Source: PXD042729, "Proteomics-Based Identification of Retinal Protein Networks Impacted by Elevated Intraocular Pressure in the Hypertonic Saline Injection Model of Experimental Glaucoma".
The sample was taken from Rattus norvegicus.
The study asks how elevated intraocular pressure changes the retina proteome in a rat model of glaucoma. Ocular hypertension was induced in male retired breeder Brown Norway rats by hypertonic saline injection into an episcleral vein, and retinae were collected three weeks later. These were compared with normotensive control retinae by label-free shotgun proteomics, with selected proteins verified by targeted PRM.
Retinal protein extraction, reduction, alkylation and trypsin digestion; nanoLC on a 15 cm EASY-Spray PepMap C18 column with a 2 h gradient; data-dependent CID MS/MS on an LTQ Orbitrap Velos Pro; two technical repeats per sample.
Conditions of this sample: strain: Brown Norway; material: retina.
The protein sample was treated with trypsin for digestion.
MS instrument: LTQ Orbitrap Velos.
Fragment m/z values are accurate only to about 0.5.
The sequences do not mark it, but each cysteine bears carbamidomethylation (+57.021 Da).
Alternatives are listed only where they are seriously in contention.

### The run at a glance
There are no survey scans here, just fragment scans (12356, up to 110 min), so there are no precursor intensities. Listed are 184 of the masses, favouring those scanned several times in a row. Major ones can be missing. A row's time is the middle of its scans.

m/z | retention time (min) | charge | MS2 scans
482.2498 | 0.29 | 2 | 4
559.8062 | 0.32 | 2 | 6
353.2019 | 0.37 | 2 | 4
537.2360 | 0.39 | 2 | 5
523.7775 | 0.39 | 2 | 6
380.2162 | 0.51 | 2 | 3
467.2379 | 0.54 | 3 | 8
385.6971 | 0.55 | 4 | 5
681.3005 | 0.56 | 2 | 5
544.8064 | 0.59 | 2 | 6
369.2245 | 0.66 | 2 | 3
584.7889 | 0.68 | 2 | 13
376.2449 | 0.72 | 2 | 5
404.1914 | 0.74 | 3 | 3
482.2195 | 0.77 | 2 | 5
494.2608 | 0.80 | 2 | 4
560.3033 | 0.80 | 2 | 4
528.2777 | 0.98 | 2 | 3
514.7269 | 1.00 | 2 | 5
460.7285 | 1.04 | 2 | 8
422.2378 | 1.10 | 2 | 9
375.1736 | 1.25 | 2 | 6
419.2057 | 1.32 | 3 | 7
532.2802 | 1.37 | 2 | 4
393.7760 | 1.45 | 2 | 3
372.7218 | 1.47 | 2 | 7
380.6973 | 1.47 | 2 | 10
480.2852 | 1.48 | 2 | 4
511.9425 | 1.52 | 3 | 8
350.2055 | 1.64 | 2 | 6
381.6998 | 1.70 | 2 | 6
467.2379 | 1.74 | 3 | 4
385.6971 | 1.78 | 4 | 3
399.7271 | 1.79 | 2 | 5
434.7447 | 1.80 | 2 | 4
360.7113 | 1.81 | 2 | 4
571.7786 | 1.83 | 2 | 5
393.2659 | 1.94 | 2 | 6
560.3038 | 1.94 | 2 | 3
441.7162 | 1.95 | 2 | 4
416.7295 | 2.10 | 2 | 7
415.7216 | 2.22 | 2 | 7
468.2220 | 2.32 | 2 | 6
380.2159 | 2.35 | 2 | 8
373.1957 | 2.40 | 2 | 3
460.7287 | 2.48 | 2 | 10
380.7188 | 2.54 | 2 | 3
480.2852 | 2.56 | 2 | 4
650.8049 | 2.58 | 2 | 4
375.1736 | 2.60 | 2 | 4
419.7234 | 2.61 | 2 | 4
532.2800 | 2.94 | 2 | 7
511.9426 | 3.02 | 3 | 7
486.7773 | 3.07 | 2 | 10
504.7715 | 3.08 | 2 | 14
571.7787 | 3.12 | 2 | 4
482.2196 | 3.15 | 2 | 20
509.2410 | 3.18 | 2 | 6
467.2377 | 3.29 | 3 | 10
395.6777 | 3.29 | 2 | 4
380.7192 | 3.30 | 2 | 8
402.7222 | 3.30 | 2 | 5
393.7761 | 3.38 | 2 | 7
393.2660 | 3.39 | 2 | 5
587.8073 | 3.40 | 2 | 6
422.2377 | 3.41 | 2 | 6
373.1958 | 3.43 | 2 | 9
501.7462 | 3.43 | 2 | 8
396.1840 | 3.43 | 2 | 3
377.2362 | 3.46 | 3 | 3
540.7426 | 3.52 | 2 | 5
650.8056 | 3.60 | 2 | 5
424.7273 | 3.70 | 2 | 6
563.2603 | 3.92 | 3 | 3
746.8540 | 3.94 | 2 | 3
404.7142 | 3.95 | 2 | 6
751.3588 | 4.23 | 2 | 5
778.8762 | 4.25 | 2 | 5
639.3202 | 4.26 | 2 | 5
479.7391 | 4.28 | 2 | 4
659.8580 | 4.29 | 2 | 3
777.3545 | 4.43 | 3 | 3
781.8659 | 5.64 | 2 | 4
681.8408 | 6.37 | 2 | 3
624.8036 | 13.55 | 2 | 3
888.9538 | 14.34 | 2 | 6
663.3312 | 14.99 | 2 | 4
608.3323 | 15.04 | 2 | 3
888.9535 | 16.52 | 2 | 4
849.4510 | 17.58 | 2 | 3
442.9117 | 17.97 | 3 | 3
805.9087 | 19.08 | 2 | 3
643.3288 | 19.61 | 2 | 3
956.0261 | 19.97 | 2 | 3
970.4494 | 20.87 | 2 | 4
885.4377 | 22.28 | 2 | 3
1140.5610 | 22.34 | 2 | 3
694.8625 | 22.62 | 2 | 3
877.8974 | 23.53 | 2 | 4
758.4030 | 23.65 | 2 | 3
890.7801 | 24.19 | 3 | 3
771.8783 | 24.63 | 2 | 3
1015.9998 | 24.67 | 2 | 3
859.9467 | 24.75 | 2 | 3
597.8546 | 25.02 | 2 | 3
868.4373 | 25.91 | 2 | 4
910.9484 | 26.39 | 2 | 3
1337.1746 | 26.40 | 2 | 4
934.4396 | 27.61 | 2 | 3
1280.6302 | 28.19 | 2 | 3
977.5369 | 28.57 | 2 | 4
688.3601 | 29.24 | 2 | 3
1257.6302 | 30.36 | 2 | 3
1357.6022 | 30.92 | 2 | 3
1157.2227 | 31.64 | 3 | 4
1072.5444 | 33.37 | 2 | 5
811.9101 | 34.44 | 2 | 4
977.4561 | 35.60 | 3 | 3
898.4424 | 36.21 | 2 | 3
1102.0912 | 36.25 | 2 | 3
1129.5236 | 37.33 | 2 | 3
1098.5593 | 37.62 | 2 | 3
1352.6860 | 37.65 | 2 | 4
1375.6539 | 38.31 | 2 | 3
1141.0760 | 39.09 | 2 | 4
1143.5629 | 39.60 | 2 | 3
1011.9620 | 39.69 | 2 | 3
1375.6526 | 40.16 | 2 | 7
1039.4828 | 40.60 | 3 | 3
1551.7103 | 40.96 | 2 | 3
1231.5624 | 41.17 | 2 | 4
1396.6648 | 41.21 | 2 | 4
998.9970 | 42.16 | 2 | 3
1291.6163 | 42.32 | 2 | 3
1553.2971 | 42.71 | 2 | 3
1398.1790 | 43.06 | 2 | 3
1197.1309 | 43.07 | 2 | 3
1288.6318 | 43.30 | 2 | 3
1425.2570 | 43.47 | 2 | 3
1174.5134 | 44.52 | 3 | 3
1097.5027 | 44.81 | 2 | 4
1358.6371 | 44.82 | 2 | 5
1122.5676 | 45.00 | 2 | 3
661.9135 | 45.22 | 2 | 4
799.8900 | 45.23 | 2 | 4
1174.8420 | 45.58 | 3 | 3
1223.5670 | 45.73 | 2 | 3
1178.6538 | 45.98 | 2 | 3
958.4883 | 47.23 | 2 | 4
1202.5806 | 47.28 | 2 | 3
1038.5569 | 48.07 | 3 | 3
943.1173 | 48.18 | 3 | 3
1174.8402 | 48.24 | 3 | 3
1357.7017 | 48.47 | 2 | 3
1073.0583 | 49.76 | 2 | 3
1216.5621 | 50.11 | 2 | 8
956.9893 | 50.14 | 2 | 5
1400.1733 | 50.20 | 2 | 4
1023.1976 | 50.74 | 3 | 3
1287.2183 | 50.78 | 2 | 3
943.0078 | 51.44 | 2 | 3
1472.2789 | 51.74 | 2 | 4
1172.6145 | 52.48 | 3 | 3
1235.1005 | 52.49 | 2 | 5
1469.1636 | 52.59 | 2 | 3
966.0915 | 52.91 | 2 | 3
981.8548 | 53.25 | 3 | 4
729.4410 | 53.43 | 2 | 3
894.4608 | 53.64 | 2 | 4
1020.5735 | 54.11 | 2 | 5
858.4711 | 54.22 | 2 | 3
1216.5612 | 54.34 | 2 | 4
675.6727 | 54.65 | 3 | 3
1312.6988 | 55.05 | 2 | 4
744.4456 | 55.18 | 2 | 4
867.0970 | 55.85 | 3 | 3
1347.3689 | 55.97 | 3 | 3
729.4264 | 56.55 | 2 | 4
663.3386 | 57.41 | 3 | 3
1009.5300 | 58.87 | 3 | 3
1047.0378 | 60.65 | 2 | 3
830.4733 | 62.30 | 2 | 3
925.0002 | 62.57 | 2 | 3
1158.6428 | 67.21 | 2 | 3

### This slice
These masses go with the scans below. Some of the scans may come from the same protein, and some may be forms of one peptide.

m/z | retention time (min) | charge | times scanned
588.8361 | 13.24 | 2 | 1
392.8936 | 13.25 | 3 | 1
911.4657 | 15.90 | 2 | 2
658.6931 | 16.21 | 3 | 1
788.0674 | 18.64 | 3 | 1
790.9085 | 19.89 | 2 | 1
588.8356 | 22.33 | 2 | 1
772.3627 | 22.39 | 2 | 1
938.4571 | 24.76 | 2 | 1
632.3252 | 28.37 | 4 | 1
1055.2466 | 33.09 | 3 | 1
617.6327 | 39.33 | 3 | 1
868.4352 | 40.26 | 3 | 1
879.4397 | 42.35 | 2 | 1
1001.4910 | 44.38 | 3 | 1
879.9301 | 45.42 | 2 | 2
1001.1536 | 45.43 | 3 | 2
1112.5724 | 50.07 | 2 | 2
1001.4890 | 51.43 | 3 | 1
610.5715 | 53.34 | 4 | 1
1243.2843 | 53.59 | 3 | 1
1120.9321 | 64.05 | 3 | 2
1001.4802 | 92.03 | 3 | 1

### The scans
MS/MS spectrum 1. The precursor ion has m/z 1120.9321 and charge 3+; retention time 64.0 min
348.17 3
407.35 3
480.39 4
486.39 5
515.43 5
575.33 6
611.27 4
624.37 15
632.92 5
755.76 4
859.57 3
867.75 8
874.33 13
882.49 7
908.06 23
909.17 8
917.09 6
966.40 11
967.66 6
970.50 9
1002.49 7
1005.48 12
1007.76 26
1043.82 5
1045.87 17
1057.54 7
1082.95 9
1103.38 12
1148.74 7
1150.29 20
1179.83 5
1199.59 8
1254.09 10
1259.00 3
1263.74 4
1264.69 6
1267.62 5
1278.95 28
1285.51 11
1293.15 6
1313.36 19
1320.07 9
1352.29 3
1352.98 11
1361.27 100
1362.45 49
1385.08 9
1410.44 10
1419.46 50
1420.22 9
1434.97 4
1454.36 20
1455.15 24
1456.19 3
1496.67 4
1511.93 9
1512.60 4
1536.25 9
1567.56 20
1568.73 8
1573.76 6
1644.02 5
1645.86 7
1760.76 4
Candidate: VQLLADPTGAFGKETDLLLDDSLVSLFGNRR (prob. 90%)
From: Peroxiredoxin-5, mitochondrial (Prdx5, Q9R063)
Fragment matches:
m/z 1148.74: y10+
m/z 1263.74: y11+ +D
m/z 859.57: y15++
m/z 917.09: y16++ +D
m/z 967.66: y17++ +T
m/z 1361.27: y25++
m/z 1454.36: y27++ +AD
m/z 1007.76: y28+++ +L
m/z 1567.56: y29++ +L
m/z 966.40: b10+
m/z 1644.02: b16+
m/z 1352.29: y25-H2O++
m/z 908.06: y25+++ or y16-H2O++

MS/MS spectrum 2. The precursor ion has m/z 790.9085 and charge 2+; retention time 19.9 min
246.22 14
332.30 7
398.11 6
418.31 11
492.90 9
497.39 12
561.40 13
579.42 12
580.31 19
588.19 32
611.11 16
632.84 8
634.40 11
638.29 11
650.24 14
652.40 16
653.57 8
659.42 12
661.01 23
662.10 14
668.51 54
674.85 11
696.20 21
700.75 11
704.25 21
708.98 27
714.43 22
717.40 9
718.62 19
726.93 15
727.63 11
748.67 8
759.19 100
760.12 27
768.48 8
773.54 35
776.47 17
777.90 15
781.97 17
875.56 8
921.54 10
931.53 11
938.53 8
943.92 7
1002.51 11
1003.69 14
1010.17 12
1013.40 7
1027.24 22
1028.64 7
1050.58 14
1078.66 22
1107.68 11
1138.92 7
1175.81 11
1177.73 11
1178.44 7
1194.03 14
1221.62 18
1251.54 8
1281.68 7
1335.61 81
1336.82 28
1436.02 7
Candidate: MEKDRFSVNLDVK (prob. 99%)
From: Alpha-crystallin B chain (Cryab, P23928)
Fragment matches:
m/z 246.22: y2+ +VK
m/z 588.19: y5+ +NLD
m/z 921.54: y8+ +FSV
m/z 661.01: y11++ +KDR
m/z 497.39: b8++
m/z 1107.68: b9+ +N
m/z 1335.61: b11+ +LD
m/z 668.51: b11++
m/z 781.97: precursor-H2O++

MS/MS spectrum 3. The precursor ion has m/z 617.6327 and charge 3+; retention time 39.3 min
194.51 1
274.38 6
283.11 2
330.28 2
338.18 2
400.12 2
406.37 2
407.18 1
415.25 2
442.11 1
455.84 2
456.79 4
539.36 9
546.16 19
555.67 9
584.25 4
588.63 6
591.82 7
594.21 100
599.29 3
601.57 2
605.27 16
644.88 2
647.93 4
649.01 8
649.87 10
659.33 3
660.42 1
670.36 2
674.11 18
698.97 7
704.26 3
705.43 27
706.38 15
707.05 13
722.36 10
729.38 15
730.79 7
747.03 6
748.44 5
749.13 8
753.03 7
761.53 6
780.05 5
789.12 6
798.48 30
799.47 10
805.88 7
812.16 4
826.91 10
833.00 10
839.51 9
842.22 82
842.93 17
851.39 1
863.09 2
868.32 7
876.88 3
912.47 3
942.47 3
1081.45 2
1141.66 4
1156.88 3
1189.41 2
Candidate: APSWIDTGLSEMRMEK (prob. 90%)
From: Alpha-crystallin B chain (Cryab, P23928)
Fragment matches:
m/z 649.01: y11++
m/z 705.43: y12++ +I
m/z 798.48: y13++ +W
m/z 842.22: y14++ +S
m/z 594.21: y15+++ +P
m/z 670.36: b6+
m/z 644.88: b12++
m/z 546.16: y4-NH3+
m/z 833.00: y14-H2O++

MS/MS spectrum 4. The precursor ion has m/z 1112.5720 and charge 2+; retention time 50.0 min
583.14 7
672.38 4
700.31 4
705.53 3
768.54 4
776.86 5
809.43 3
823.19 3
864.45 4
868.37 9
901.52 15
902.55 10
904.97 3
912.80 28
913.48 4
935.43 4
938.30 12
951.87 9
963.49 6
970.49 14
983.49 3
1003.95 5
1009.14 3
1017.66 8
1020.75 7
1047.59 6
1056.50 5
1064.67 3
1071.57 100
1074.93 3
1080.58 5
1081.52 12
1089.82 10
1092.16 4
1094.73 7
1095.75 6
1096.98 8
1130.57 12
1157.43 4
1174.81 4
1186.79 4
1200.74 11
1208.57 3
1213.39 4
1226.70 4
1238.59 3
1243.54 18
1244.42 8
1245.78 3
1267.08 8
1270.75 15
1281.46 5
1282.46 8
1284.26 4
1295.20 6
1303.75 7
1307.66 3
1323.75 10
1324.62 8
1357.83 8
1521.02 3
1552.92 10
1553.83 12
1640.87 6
Candidate: WVDPSSPVLLNDPVLCDVAK (prob. 99%)
From: Similar to aldo-keto reductase family 1, member C12 (Predicted) (Akr1c19, A6JLP3)
Fragment matches:
m/z 705.53: y6+
m/z 901.52: y8+ +PV
m/z 1130.57: y10+ +ND
m/z 1243.54: y11+ +L
m/z 1552.92: y14+ +PVL
m/z 912.80: y17++ +PSS
m/z 970.49: y18++ +D
m/z 672.38: b6+
m/z 868.37: b8+ +PV
m/z 1094.73: b10+ +LL
m/z 1208.57: b11+ +N
m/z 1323.75: b12+ +D
m/z 1226.70: y11-NH3+
m/z 963.49: b9-H2O+
m/z 902.55: y8+ 13C
m/z 1095.75: b10+ 13C
m/z 1244.42: y11+ 13C
m/z 1324.62: b12+ 13C
m/z 1553.83: y14+ 13C

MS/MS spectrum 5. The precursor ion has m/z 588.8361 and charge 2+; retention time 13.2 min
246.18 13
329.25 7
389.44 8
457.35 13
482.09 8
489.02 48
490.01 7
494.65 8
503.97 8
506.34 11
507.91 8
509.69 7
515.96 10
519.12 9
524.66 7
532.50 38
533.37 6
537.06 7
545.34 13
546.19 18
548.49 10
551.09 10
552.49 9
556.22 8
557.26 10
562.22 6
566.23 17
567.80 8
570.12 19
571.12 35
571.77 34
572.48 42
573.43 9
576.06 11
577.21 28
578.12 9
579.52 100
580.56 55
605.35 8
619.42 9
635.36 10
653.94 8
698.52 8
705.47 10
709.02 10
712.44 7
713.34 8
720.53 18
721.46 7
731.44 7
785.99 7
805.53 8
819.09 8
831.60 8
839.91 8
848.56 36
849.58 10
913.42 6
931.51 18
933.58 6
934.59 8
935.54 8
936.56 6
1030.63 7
Candidate: LSKQTLMEVK (prob. 99%)
From: Hexokinase-1 (Hk1, P05708)
Fragment matches:
m/z 246.18: y2+ +VK
m/z 506.34: y4+ +ME
m/z 619.42: y5+ +L
m/z 720.53: y6+ +T
m/z 848.56: y7+ +Q
m/z 489.02: y8++ +K
m/z 532.50: y9++ +S
m/z 329.25: b3+ +LSK
m/z 457.35: b4+ +Q
m/z 931.51: b8+
m/z 1030.63: b9+ +V
m/z 515.96: b9++
m/z 579.52: precursor-H2O++
m/z 721.46: y6+ 13C
m/z 849.58: y7+ 13C

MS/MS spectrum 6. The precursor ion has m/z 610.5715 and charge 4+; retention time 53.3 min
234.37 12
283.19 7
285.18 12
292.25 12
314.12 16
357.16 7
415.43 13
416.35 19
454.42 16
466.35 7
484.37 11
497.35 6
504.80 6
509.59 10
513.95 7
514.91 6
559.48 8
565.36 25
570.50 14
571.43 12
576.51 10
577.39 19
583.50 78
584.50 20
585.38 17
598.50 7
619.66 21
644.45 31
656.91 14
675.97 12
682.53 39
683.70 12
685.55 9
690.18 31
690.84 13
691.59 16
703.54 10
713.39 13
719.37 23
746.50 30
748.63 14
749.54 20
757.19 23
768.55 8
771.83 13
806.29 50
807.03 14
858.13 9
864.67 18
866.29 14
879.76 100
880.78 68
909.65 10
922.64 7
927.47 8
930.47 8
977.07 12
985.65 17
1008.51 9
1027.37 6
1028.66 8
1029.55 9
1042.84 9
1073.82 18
Candidate: HFSPEDLTVKVLEDFVEIHGK (prob. 99%)
From: Alpha-crystallin A chain (Cryaa, P24623)
Fragment matches:
m/z 454.42: y4+
m/z 583.50: y5+ +E
m/z 292.25: y5++
m/z 682.53: y6+ +V
m/z 415.43: y7++ +F
m/z 1073.82: y9+ +ED
m/z 757.19: y13++
m/z 690.18: y18+++
m/z 719.37: y19+++ +S
m/z 768.55: y20+++ +F
m/z 285.18: b2+ +HF
m/z 598.50: b5+ +SPE
m/z 713.39: b6+ +D
m/z 357.16: b6++
m/z 927.47: b8+ +LT
m/z 513.95: b9++ +V
m/z 806.29: b14++
m/z 879.76: b15++ +F
m/z 746.50: b19+++
m/z 565.36: y5-H2O+
m/z 1008.51: b9-H2O+
m/z 584.50: y5+ 13C
m/z 683.70: y6+ 13C

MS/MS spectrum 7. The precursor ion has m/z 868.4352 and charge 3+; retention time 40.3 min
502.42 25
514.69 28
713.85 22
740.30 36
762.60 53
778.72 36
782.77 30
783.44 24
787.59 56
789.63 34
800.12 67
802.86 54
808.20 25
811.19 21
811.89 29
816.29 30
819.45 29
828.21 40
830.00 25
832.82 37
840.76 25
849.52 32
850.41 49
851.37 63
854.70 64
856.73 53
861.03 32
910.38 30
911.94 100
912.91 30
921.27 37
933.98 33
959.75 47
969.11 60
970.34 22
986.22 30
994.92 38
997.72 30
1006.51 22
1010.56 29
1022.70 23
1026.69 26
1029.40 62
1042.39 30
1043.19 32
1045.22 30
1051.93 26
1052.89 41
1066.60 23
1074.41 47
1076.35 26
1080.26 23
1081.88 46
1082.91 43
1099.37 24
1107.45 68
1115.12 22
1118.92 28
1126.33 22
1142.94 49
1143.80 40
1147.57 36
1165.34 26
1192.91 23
Candidate: LGFDISEGEVTAPAPATCQ[+0.9840]ILKER (prob. 35%)
From: Phospholysine phosphohistidine inorganic pyrophosphate phosphatase (Lhpp, Q5I0D5), if the peptide is right
Fragment matches:
m/z 787.59: y6+
m/z 986.22: y18++
m/z 811.89: y22+++
m/z 819.45: b8+
m/z 778.72: b16++ or y14++
m/z 1029.40: y19++ or b10-H2O+

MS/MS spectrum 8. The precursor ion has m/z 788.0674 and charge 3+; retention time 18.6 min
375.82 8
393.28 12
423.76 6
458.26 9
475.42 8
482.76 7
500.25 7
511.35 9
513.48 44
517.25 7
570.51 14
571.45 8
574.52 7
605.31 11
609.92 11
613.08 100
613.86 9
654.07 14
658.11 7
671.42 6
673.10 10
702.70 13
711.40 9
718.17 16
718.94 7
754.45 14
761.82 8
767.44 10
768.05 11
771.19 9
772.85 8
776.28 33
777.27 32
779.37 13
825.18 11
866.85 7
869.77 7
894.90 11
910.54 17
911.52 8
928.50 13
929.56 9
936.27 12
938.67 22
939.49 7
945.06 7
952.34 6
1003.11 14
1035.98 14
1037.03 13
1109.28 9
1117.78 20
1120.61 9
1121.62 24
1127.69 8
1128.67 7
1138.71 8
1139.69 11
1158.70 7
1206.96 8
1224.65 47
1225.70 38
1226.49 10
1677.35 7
Candidate: EQTKAELQPLPGETEHVAEAGK (prob. 90%)
From: Mitochondria-localized glutamic acid-rich protein (Mgarp, D4A4W7)
Fragment matches:
m/z 475.42: y5+
m/z 574.52: y6+ +V
m/z 711.40: y7+ +H
m/z 1127.69: y11+
m/z 1224.65: y12+ +P
m/z 613.08: y12++
m/z 718.17: y14++ +PL
m/z 938.67: y18++
m/z 928.50: b8+
m/z 513.48: b9++ +P
m/z 1138.71: b10+ +L
m/z 761.82: b14++
m/z 894.90: b16++ +EH
m/z 458.26: y5-NH3+
m/z 772.85: y15-H2O++
m/z 910.54: b8-H2O+
m/z 1120.61: b10-H2O+
m/z 1121.62: b10-NH3+
m/z 702.70: y20+++ or b13-H2O++
m/z 1035.98: b19-NH3++ or b19-H2O++
m/z 929.56: b8+ 13C
m/z 1128.67: y11+ 13C
m/z 1225.70: y12+ 13C

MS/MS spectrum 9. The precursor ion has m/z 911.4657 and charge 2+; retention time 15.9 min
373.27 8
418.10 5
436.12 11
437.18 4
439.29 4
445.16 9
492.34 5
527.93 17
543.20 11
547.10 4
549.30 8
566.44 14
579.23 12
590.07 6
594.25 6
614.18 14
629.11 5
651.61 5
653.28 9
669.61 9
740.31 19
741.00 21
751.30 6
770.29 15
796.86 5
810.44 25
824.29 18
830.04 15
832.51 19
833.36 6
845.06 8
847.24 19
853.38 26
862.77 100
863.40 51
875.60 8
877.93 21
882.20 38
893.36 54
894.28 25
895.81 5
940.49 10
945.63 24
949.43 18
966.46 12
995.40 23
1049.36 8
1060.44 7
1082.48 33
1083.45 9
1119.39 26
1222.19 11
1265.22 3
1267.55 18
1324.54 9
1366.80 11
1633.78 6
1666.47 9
Candidate: VLEDFVEIHGKHNER (prob. 99%)
From: Alpha-crystallin A chain (Cryaa, P24623)
Fragment matches:
m/z 418.10: y3+ +NER
m/z 740.31: y6+ +GKH
m/z 1119.39: y9+ +EIH
m/z 741.00: y12++ +DFV
m/z 832.51: b7+
m/z 945.63: b8+ +I
m/z 1082.48: b9+ +H
m/z 1267.55: b11+ +GK
m/z 833.36: b7+ 13C
m/z 1083.45: b9+ 13C

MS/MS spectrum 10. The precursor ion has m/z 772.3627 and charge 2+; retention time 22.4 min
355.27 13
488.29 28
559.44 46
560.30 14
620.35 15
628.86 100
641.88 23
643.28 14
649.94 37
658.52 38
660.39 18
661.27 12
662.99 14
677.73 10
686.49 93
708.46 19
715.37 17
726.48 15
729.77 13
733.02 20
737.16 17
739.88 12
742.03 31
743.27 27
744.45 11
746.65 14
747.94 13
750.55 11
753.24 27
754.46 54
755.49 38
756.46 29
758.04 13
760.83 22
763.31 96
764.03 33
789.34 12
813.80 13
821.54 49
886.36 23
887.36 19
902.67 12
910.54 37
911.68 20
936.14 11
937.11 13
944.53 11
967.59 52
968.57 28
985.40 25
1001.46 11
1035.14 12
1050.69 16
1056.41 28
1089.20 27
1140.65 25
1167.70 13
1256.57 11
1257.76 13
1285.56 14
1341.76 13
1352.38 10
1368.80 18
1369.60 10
Candidate: ATDCEGHDVASLLR (prob. 99%)
From: Hexokinase-1 (Hk1, P05708)
Fragment matches:
m/z 488.29: y4+
m/z 559.44: y5+ +A
m/z 658.52: y6+ +V
m/z 910.54: y8+ +HD
m/z 967.59: y9+ +G
m/z 686.49: y12++ +DCE
m/z 737.16: y13++ +T
m/z 886.36: b8+
m/z 985.40: b9+ +V
m/z 1056.41: b10+ +A
m/z 753.24: b7-H2O+
m/z 628.86: y11++ or b12++
m/z 1256.57: b12+ or y11+
m/z 763.31: precursor-H2O++
m/z 560.30: y5+ 13C
m/z 911.68: y8+ 13C
m/z 968.57: y9+ 13C

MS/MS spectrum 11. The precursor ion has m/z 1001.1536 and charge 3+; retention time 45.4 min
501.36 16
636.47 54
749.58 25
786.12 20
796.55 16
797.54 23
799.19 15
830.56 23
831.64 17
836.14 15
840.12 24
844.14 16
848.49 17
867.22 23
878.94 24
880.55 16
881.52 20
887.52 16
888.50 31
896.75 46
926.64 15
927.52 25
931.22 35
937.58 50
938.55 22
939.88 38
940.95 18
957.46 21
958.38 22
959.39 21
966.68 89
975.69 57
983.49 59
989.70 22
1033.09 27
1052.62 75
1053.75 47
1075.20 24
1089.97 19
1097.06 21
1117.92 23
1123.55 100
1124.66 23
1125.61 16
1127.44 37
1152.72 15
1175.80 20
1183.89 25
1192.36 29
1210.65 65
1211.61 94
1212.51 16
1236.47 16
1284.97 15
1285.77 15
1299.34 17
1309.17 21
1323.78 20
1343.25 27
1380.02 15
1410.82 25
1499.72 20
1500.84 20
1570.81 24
Candidate: YRLPSNVDQSALSCSLSADGMLTFSGPK (prob. 99%)
From: Alpha-crystallin A chain (Cryaa, P24623)
Fragment matches:
m/z 636.47: y6+
m/z 749.58: y7+ +L
m/z 880.55: y8+ +M
m/z 937.58: y9+ +G
m/z 1052.62: y10+ +D
m/z 1123.55: y11+ +A
m/z 1210.65: y12+ +S
m/z 1323.78: y13+ +L
m/z 1410.82: y14+ +S
m/z 1570.81: y15+ +C
m/z 786.12: y15++
m/z 830.56: b7+
m/z 796.55: b14++
m/z 840.12: b15++ +S
m/z 896.75: b16++ +L
m/z 939.88: b17++ +S
m/z 975.69: b18++ +A
m/z 1033.09: b19++ +D
m/z 1127.44: b21++ +GM
m/z 1183.89: b22++ +L
m/z 1380.02: b26++
m/z 927.52: b8-H2O+
m/z 887.52: b16-H2O++
m/z 931.22: b17-H2O++
m/z 966.68: b18-H2O++
m/z 938.55: y9+ 13C
m/z 1053.75: y10+ 13C
m/z 1124.66: y11+ 13C

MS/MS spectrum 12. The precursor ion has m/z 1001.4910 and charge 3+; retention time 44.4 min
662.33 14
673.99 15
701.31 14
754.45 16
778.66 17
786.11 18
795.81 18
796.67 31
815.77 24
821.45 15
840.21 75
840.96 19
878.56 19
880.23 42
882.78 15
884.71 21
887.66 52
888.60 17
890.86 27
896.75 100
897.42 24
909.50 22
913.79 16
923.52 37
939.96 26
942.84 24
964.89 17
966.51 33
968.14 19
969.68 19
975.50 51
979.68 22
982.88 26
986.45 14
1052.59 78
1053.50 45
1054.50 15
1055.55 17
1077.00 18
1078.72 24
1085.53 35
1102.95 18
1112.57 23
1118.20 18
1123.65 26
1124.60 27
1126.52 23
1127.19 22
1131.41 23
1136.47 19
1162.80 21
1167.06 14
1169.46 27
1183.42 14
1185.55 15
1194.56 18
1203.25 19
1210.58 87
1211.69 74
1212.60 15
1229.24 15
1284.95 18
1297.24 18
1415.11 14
Candidate: YRLPSNVDQSALSCSLSADGMLTFSGPK picked at isotope +1 (prob. 40%)
From: Alpha-crystallin A chain (Cryaa, P24623), if the peptide is right
Fragment matches:
m/z 880.23: y8+
m/z 1052.59: y10+ +DG
m/z 1123.65: y11+ +A
m/z 1210.58: y12+ +S
m/z 786.11: y15++ +CSL
m/z 964.89: y19++
m/z 1136.47: y22++ +VDQ
m/z 796.67: b14++
m/z 840.21: b15++ +S
m/z 896.75: b16++ +L
m/z 939.96: b17++ +S
m/z 975.50: b18++ +A
m/z 1055.55: b9-H2O+
m/z 887.66: b16-H2O++
m/z 966.51: b18-H2O++
m/z 1127.19: b21++ or y22-H2O++
m/z 1053.50: y10+ 13C
m/z 1211.69: y12+ 13C

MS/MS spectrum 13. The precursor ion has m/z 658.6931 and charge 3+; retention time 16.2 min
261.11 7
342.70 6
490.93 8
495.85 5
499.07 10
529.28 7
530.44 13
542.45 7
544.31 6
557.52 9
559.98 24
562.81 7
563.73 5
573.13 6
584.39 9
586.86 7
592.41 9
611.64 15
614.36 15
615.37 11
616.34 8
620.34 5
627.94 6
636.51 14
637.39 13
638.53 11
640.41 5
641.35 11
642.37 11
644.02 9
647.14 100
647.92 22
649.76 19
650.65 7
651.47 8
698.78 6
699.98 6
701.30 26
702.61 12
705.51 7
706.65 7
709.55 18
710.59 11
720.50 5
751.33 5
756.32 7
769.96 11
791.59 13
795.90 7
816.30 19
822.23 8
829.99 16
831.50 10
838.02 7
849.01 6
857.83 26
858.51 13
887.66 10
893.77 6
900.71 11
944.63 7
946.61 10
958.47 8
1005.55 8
Candidate: FLGKKEPVSTGESGPVSVR (prob. 90%)
From: G protein-regulated inducer of neurite outgrowth 1 (Gprin1, A0A8I6AJM0)
Fragment matches:
m/z 614.36: y6+
m/z 701.30: y7+ +S
m/z 636.51: y13++
m/z 857.83: y17++
m/z 261.11: b2+ +FL
m/z 544.31: b10++
m/z 709.55: b14++
m/z 900.71: b18++

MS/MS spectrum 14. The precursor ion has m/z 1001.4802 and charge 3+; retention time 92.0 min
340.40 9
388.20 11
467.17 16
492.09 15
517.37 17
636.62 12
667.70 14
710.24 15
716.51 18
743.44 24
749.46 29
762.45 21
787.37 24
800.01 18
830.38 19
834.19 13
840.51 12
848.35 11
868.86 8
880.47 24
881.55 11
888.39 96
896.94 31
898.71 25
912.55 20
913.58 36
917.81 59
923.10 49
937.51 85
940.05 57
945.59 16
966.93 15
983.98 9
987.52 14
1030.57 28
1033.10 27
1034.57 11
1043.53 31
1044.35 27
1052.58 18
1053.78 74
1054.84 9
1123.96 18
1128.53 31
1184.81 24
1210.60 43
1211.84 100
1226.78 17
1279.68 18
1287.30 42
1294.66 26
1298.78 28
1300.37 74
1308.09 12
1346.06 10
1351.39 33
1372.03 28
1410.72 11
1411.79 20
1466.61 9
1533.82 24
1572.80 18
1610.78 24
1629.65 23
Relative to scan 11, the neutral mass is about 0.98 Da heavier. Recurring here: scan 11's b15++, b16++, y7+, y8+, y9+, y10+, y12+ and y14+.
Candidate: YRLPSNVDQ[+0.9840]SALSCSLSADGMLTFSGPK (prob. 70%); else YRLPSN[+0.9840]VDQSALSCSLSADGMLTFSGPK (prob. 10%); else YRLPSNVDQSALSCSLSADGMLTFSGPK picked at isotope +1 (prob. 5%)
From: Alpha-crystallin A chain (Cryaa, P24623)
Fragment matches (best match):
m/z 388.20: y4+
m/z 749.46: y7+ +LTF
m/z 880.47: y8+ +M
m/z 937.51: y9+ +G
m/z 1052.58: y10+ +D
m/z 1210.60: y12+ +SA
m/z 1410.72: y14+ +SL
m/z 830.38: b7+
m/z 945.59: b8+ +D
m/z 840.51: b15++
m/z 896.94: b16++ +L
m/z 1308.09: b24++
m/z 1351.39: b25++ +S
m/z 517.37: y5-H2O+
m/z 1034.57: y10-H2O+
m/z 912.55: y18-H2O++
m/z 881.55: y8+ 13C

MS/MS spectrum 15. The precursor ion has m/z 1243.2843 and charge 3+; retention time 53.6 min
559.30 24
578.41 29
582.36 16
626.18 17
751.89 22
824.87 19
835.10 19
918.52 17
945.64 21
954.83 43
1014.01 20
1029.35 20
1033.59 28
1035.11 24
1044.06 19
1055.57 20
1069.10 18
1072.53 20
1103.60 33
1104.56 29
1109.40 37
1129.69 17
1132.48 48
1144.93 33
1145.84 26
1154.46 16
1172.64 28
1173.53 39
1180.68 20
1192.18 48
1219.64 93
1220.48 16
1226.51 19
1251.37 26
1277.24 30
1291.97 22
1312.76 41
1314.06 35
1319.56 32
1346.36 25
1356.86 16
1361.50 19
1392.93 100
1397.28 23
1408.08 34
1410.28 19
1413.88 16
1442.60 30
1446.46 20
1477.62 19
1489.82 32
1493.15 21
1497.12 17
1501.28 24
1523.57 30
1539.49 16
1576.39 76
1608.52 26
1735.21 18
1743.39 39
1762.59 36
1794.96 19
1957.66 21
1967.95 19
Candidate: KIGYNPATVPFVPISGWHGDNMLEPSPN[+0.9840]MPWFK (prob. 30%); else KIGYNPATVPFVPISGWHGDNMLEPSPNMPWFK picked at isotope +1 (prob. 15%); else KIGYNPATVPFVPISGWHGDN[+0.9840]MLEPSPNMPWFK (prob. 10%); else KIGYN[+0.9840]PATVPFVPISGWHGDNMLEPSPNMPWFK (prob. 5%)
From: Elongation factor 1-alpha 2 (Eef1a2, P62632), if the peptide is right
Fragment matches (best match):
m/z 1477.62: y12+
m/z 1044.06: y17++
m/z 1072.53: y18++ +G
m/z 1172.64: y20++ +IS
m/z 1392.93: y24++
m/z 1442.60: y25++ +V
m/z 1493.15: y26++ +T
m/z 1069.10: b20++
m/z 1312.76: b24++
m/z 1361.50: b25++ +P
m/z 1576.39: b29++
m/z 1035.11: y17-H2O++
m/z 1356.86: a13+
m/z 559.30: b5-NH3+ or y4-H2O+

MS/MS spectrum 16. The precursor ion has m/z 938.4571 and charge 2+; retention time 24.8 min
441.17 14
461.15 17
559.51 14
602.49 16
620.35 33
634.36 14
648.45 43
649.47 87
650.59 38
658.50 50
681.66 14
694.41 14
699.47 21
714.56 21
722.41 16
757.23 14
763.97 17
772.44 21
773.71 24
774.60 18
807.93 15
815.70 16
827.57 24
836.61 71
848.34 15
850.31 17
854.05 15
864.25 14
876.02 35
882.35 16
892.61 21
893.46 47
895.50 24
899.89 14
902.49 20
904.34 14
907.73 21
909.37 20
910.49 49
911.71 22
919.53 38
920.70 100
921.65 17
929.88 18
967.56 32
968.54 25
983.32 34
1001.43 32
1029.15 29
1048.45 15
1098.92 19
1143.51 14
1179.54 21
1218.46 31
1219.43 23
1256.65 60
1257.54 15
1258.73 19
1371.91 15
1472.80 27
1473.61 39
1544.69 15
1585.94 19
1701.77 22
Relative to scan 10, this peptide measures about 332.19 Da heavier. Shared peaks include that scan's y5+, y6+, y8+ and y9+. Shifted by that mass: that scan's b8+ to 1218.46 (b11+ here).
Candidate: GFKATDCEGHDVASLLR (prob. 99%)
From: Hexokinase-1 (Hk1, P05708)
Fragment matches:
m/z 559.51: y5+
m/z 658.50: y6+ +V
m/z 773.71: y7+ +D
m/z 910.49: y8+ +H
m/z 967.56: y9+ +G
m/z 1256.65: y11+ +CE
m/z 1472.80: y13+ +TD
m/z 772.44: y14++ +A
m/z 836.61: y15++ +K
m/z 620.35: b6+
m/z 909.37: b8+ +CE
m/z 1218.46: b11+ +GHD
m/z 1701.77: b16+
m/z 602.49: b6-H2O+
m/z 1219.43: b11+ 13C
m/z 1257.54: y11+ 13C

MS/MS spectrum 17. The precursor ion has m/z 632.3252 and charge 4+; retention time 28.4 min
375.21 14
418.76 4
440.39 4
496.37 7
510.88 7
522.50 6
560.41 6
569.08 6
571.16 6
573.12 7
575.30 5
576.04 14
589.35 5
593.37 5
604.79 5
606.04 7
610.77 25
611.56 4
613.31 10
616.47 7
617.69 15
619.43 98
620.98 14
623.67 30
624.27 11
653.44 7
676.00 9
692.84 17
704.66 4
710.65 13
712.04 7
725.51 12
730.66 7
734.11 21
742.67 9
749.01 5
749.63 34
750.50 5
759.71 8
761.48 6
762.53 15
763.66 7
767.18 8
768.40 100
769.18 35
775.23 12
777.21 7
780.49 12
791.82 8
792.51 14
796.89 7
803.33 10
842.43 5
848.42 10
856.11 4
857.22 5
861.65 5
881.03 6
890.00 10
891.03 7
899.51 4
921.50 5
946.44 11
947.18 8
Candidate: SHGGLGGSYKVTVYELENFQGKR (prob. 99%)
From: Beta-crystallin B3 (Crybb3, P02524)
Fragment matches:
m/z 749.63: y6+
m/z 375.21: y6++
m/z 742.67: y12++
m/z 856.11: y14++ +KV
m/z 653.44: b8+
m/z 946.44: b18++
m/z 613.31: b13-H2O++
m/z 768.40: b15++ or y21+++
m/z 750.50: y6+ 13C

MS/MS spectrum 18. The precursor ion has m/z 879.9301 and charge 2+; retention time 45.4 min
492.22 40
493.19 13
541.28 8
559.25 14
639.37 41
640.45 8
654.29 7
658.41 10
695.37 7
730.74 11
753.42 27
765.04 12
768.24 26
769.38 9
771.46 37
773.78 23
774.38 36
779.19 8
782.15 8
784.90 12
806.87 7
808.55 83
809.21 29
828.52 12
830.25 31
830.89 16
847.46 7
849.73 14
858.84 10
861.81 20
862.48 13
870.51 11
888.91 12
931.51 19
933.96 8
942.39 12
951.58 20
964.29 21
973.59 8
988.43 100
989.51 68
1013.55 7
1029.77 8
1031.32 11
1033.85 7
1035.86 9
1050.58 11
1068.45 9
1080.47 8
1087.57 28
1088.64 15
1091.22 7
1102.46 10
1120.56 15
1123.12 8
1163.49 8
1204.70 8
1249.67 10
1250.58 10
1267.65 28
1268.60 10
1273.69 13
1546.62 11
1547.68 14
Candidate: VIN[+0.9840]GTWVGYEFPGYR (prob. 95%)
From: Beta-crystallin B3 (Crybb3, P02524)
Fragment matches:
m/z 492.22: y4+
m/z 639.37: y5+ +F
m/z 931.51: y7+ +YE
m/z 988.43: y8+ +G
m/z 1087.57: y9+ +V
m/z 1273.69: y10+ +W
m/z 1546.62: y13+ +N[+0.9840]GT
m/z 830.25: y14++ +I
m/z 771.46: b7+
m/z 828.52: b8+ +G
m/z 1120.56: b10+ +YE
m/z 1267.65: b11+ +F
m/z 654.29: b6-H2O+
m/z 753.42: b7-H2O+
m/z 973.59: b9-H2O+
m/z 1249.67: b11-H2O+
m/z 493.19: y4+ 13C
m/z 640.45: y5+ 13C
m/z 989.51: y8+ 13C
m/z 1088.64: y9+ 13C
m/z 1268.60: b11+ 13C

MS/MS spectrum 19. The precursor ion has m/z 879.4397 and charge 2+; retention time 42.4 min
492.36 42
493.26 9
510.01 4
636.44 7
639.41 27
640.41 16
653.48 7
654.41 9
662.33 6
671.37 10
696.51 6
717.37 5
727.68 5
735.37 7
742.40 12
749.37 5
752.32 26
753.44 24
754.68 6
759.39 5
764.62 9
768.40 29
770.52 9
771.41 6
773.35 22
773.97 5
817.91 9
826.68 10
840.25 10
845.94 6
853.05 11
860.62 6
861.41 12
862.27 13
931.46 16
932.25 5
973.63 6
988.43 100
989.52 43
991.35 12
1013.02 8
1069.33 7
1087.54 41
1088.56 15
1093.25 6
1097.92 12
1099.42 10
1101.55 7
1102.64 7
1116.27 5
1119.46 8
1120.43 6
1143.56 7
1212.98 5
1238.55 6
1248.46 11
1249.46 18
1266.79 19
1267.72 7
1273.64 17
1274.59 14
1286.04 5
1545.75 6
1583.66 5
Relative to scan 18, the neutral mass is about 0.98 Da lighter. The peaks in common include that scan's y4+, y5+, y7+, y8+, y9+ and y10+.
Candidate: VINGTWVGYEFPGYR (prob. 99%)
From: Beta-crystallin B3 (Crybb3, P02524)
Fragment matches:
m/z 492.36: y4+
m/z 639.41: y5+ +F
m/z 768.40: y6+ +E
m/z 931.46: y7+ +Y
m/z 988.43: y8+ +G
m/z 1087.54: y9+ +V
m/z 1273.64: y10+ +W
m/z 1545.75: y13+ +NGT
m/z 773.35: y13++
m/z 671.37: b6+
m/z 770.52: b7+ +V
m/z 1119.46: b10+ +GYE
m/z 1266.79: b11+ +F
m/z 1583.66: b14+ +PGY
m/z 764.62: y13-H2O++
m/z 653.48: b6-H2O+
m/z 654.41: b6-NH3+
m/z 973.63: b9-NH3+
m/z 1101.55: b10-H2O+
m/z 1102.64: b10-NH3+
m/z 493.26: y4+ 13C
m/z 989.52: y8+ 13C
m/z 1088.56: y9+ 13C
m/z 1120.43: b10+ 13C
m/z 1267.72: b11+ 13C
m/z 1274.59: y10+ 13C

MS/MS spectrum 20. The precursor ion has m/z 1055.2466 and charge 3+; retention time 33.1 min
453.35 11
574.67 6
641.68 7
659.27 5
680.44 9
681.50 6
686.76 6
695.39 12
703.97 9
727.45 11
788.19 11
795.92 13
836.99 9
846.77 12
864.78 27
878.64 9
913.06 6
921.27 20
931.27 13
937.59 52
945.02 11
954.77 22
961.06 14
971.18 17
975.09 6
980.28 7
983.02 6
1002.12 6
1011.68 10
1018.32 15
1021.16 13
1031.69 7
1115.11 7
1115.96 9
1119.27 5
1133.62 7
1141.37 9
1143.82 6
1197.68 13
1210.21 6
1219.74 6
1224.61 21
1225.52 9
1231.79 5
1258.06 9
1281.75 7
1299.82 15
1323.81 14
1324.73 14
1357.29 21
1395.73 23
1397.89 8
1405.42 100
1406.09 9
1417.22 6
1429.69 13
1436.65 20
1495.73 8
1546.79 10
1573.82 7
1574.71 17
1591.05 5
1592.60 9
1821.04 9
Candidate: INKPIHTIILNPHVHLVGDDAACIAYIR (prob. 90%)
From: Calcium/calmodulin-dependent protein kinase type II subunit delta (Camk2d, P15791)
Fragment matches:
m/z 937.59: y8+
m/z 1224.61: y11+ +GDD
m/z 1323.81: y12+ +V
m/z 1436.65: y13+ +L
m/z 1573.82: y14+ +H
m/z 836.99: y15++ +V
m/z 1299.82: y23++
m/z 453.35: b4+
m/z 1143.82: b10+
m/z 1258.06: b11+ +N
m/z 1591.05: b14+ +PHV
m/z 795.92: b14++
m/z 864.78: b15++ +H
m/z 921.27: b16++ +L
m/z 1357.29: b25++
m/z 1495.73: b27++ +YI
m/z 945.02: y17-H2O++
m/z 1002.12: y18-H2O++
m/z 1115.11: y20-H2O++
m/z 1225.52: y11+ 13C
m/z 1324.73: y12+ 13C

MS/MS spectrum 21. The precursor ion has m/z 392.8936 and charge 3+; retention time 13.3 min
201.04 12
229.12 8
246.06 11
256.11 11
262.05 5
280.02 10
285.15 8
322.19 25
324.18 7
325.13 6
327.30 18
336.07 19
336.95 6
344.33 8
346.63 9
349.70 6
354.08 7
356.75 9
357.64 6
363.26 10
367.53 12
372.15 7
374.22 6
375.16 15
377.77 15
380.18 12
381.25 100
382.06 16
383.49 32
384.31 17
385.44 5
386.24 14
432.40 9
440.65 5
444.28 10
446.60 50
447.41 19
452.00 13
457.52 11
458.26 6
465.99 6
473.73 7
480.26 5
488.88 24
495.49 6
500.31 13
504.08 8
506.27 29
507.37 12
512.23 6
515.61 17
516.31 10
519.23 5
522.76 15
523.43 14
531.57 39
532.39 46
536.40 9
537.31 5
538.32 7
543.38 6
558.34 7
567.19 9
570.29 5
Same neutral mass as scan 5, at another charge and at about the same time. Recurring here: scan 5's y2+, y4+, y8++ and y9++.
Candidate: LSKQTLMEVK (prob. 99%)
From: Hexokinase-1 (Hk1, P05708)
Fragment matches:
m/z 246.06: y2+ +VK
m/z 375.16: y3+ +E
m/z 506.27: y4+ +M
m/z 488.88: y8++
m/z 532.39: y9++ +S
m/z 201.04: b2+ +LS
m/z 558.34: b5+ +KQT
m/z 336.07: b6++ +L
m/z 507.37: y4+ 13C

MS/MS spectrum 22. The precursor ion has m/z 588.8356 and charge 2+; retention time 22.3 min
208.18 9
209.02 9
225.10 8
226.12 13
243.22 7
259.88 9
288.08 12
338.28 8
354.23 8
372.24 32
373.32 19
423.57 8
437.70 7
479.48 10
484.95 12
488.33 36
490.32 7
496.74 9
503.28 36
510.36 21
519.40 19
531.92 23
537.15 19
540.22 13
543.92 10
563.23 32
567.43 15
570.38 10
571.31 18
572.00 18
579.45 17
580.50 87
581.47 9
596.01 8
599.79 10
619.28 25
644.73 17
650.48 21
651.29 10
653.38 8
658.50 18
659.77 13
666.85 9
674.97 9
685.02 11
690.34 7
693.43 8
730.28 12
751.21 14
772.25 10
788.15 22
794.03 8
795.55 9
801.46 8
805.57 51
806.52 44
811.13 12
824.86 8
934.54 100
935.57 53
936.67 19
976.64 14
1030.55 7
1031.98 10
Candidate: NKEFAVDIIK (prob. 99%)
From: inorganic diphosphatase (Ppa1, Q499R7)
Fragment matches:
m/z 373.32: y3+ +IIK
m/z 488.33: y4+ +D
m/z 658.50: y6+ +AV
m/z 805.57: y7+ +F
m/z 934.54: y8+ +E
m/z 531.92: y9++ +K
m/z 372.24: b3+ +NKE
m/z 519.40: b4+ +F
m/z 1030.55: b9+
m/z 570.38: y5-NH3+
m/z 225.10: b2-H2O+
m/z 226.12: b2-NH3+
m/z 354.23: b3-H2O+
m/z 935.57: y8+ 13C

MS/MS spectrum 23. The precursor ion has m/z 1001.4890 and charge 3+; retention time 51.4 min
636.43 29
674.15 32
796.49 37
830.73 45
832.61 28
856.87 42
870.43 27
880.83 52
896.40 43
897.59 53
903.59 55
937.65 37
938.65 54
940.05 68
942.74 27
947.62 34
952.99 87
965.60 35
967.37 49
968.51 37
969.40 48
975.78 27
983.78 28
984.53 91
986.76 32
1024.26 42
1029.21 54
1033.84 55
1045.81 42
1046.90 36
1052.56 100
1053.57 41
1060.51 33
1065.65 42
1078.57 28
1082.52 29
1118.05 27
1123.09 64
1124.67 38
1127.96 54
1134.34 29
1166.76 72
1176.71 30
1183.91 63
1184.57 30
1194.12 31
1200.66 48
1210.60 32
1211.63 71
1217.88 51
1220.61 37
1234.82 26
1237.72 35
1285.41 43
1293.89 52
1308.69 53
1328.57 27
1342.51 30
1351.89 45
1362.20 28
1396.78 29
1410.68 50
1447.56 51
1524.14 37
Candidate: YRLPSNVDQSALSCSLSADGMLTFSGPK picked at isotope +1 (prob. 70%)
From: Alpha-crystallin A chain (Cryaa, P24623), if the peptide is right
Fragment matches:
m/z 636.43: y6+
m/z 937.65: y9+ +GML
m/z 1052.56: y10+ +D
m/z 1210.60: y12+ +SA
m/z 1410.68: y14+ +SL
m/z 1029.21: y20++
m/z 1285.41: y25++
m/z 796.49: b14++
m/z 896.40: b16++ +SL
m/z 940.05: b17++ +S
m/z 975.78: b18++ +A
m/z 1183.91: b22++
m/z 1118.05: b21-H2O++
m/z 1053.57: y10+ 13C

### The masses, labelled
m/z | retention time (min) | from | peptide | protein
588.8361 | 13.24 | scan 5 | LSKQTLMEVK | Hk1
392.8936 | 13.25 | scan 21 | LSKQTLMEVK | Hk1
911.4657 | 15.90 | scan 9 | VLEDFVEIHGKHNER | Cryaa
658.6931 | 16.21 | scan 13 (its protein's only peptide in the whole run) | FLGKKEPVSTGESGPVSVR | Gprin1 (rests on one peptide)
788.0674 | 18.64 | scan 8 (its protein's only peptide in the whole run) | EQTKAELQPLPGETEHVAEAGK | Mgarp (rests on one peptide)
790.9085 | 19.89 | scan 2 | MEKDRFSVNLDVK | Cryab
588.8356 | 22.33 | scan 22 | NKEFAVDIIK | Ppa1
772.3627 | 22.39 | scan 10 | ATDCEGHDVASLLR | Hk1
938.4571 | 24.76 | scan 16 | GFKATDCEGHDVASLLR | Hk1
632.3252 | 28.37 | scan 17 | SHGGLGGSYKVTVYELENFQGKR | Crybb3
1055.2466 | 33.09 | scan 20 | INKPIHTIILNPHVHLVGDDAACIAYIR | Camk2d
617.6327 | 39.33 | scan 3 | APSWIDTGLSEMRMEK | Cryab
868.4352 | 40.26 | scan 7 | LGFDISEGEVTAPAPATCQ[+0.9840]ILKER (only a guess) | Lhpp, if the peptide is right
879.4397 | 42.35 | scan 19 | VINGTWVGYEFPGYR | Crybb3
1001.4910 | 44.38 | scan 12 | YRLPSNVDQSALSCSLSADGMLTFSGPK picked at isotope +1 (only a guess) | Cryaa, if the peptide is right
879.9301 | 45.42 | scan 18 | VIN[+0.9840]GTWVGYEFPGYR | Crybb3
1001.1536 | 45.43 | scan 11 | YRLPSNVDQSALSCSLSADGMLTFSGPK | Cryaa
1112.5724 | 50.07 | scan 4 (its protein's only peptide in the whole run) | WVDPSSPVLLNDPVLCDVAK | Akr1c19 (rests on one peptide)
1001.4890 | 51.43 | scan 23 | YRLPSNVDQSALSCSLSADGMLTFSGPK picked at isotope +1 (uncertain) | Cryaa, if the peptide is right
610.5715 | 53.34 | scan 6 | HFSPEDLTVKVLEDFVEIHGK | Cryaa
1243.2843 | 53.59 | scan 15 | KIGYNPATVPFVPISGWHGDNMLEPSPN[+0.9840]MPWFK (only a guess) | Eef1a2, if the peptide is right
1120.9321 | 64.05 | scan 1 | VQLLADPTGAFGKETDLLLDDSLVSLFGNRR | Prdx5
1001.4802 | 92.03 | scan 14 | YRLPSNVDQ[+0.9840]SALSCSLSADGMLTFSGPK (modification uncertain) | Cryaa

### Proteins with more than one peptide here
- Scans 2 and 3: 2 peptides of Alpha-crystallin B chain (Cryab, P23928). These scans cover residues 57-82 of its 175 residues.
- Scans 5, 10, 16 and 21: 3 peptides of Hexokinase-1 (Hk1, P05708). These scans cover residues 479-488 and 622-638 of its 918 residues.
- Scans 6, 9, 11 and 14: 3 peptides of Alpha-crystallin A chain (Cryaa, P24623). These scans cover residues 102-126 and 141-168 of its 196 residues. Scans 12 and 23 may belong here too.
- Scans 17, 18 and 19: 2 peptides of Beta-crystallin B3 (Crybb3, P02524). These scans cover residues 16-38 and 153-167 of its 211 residues.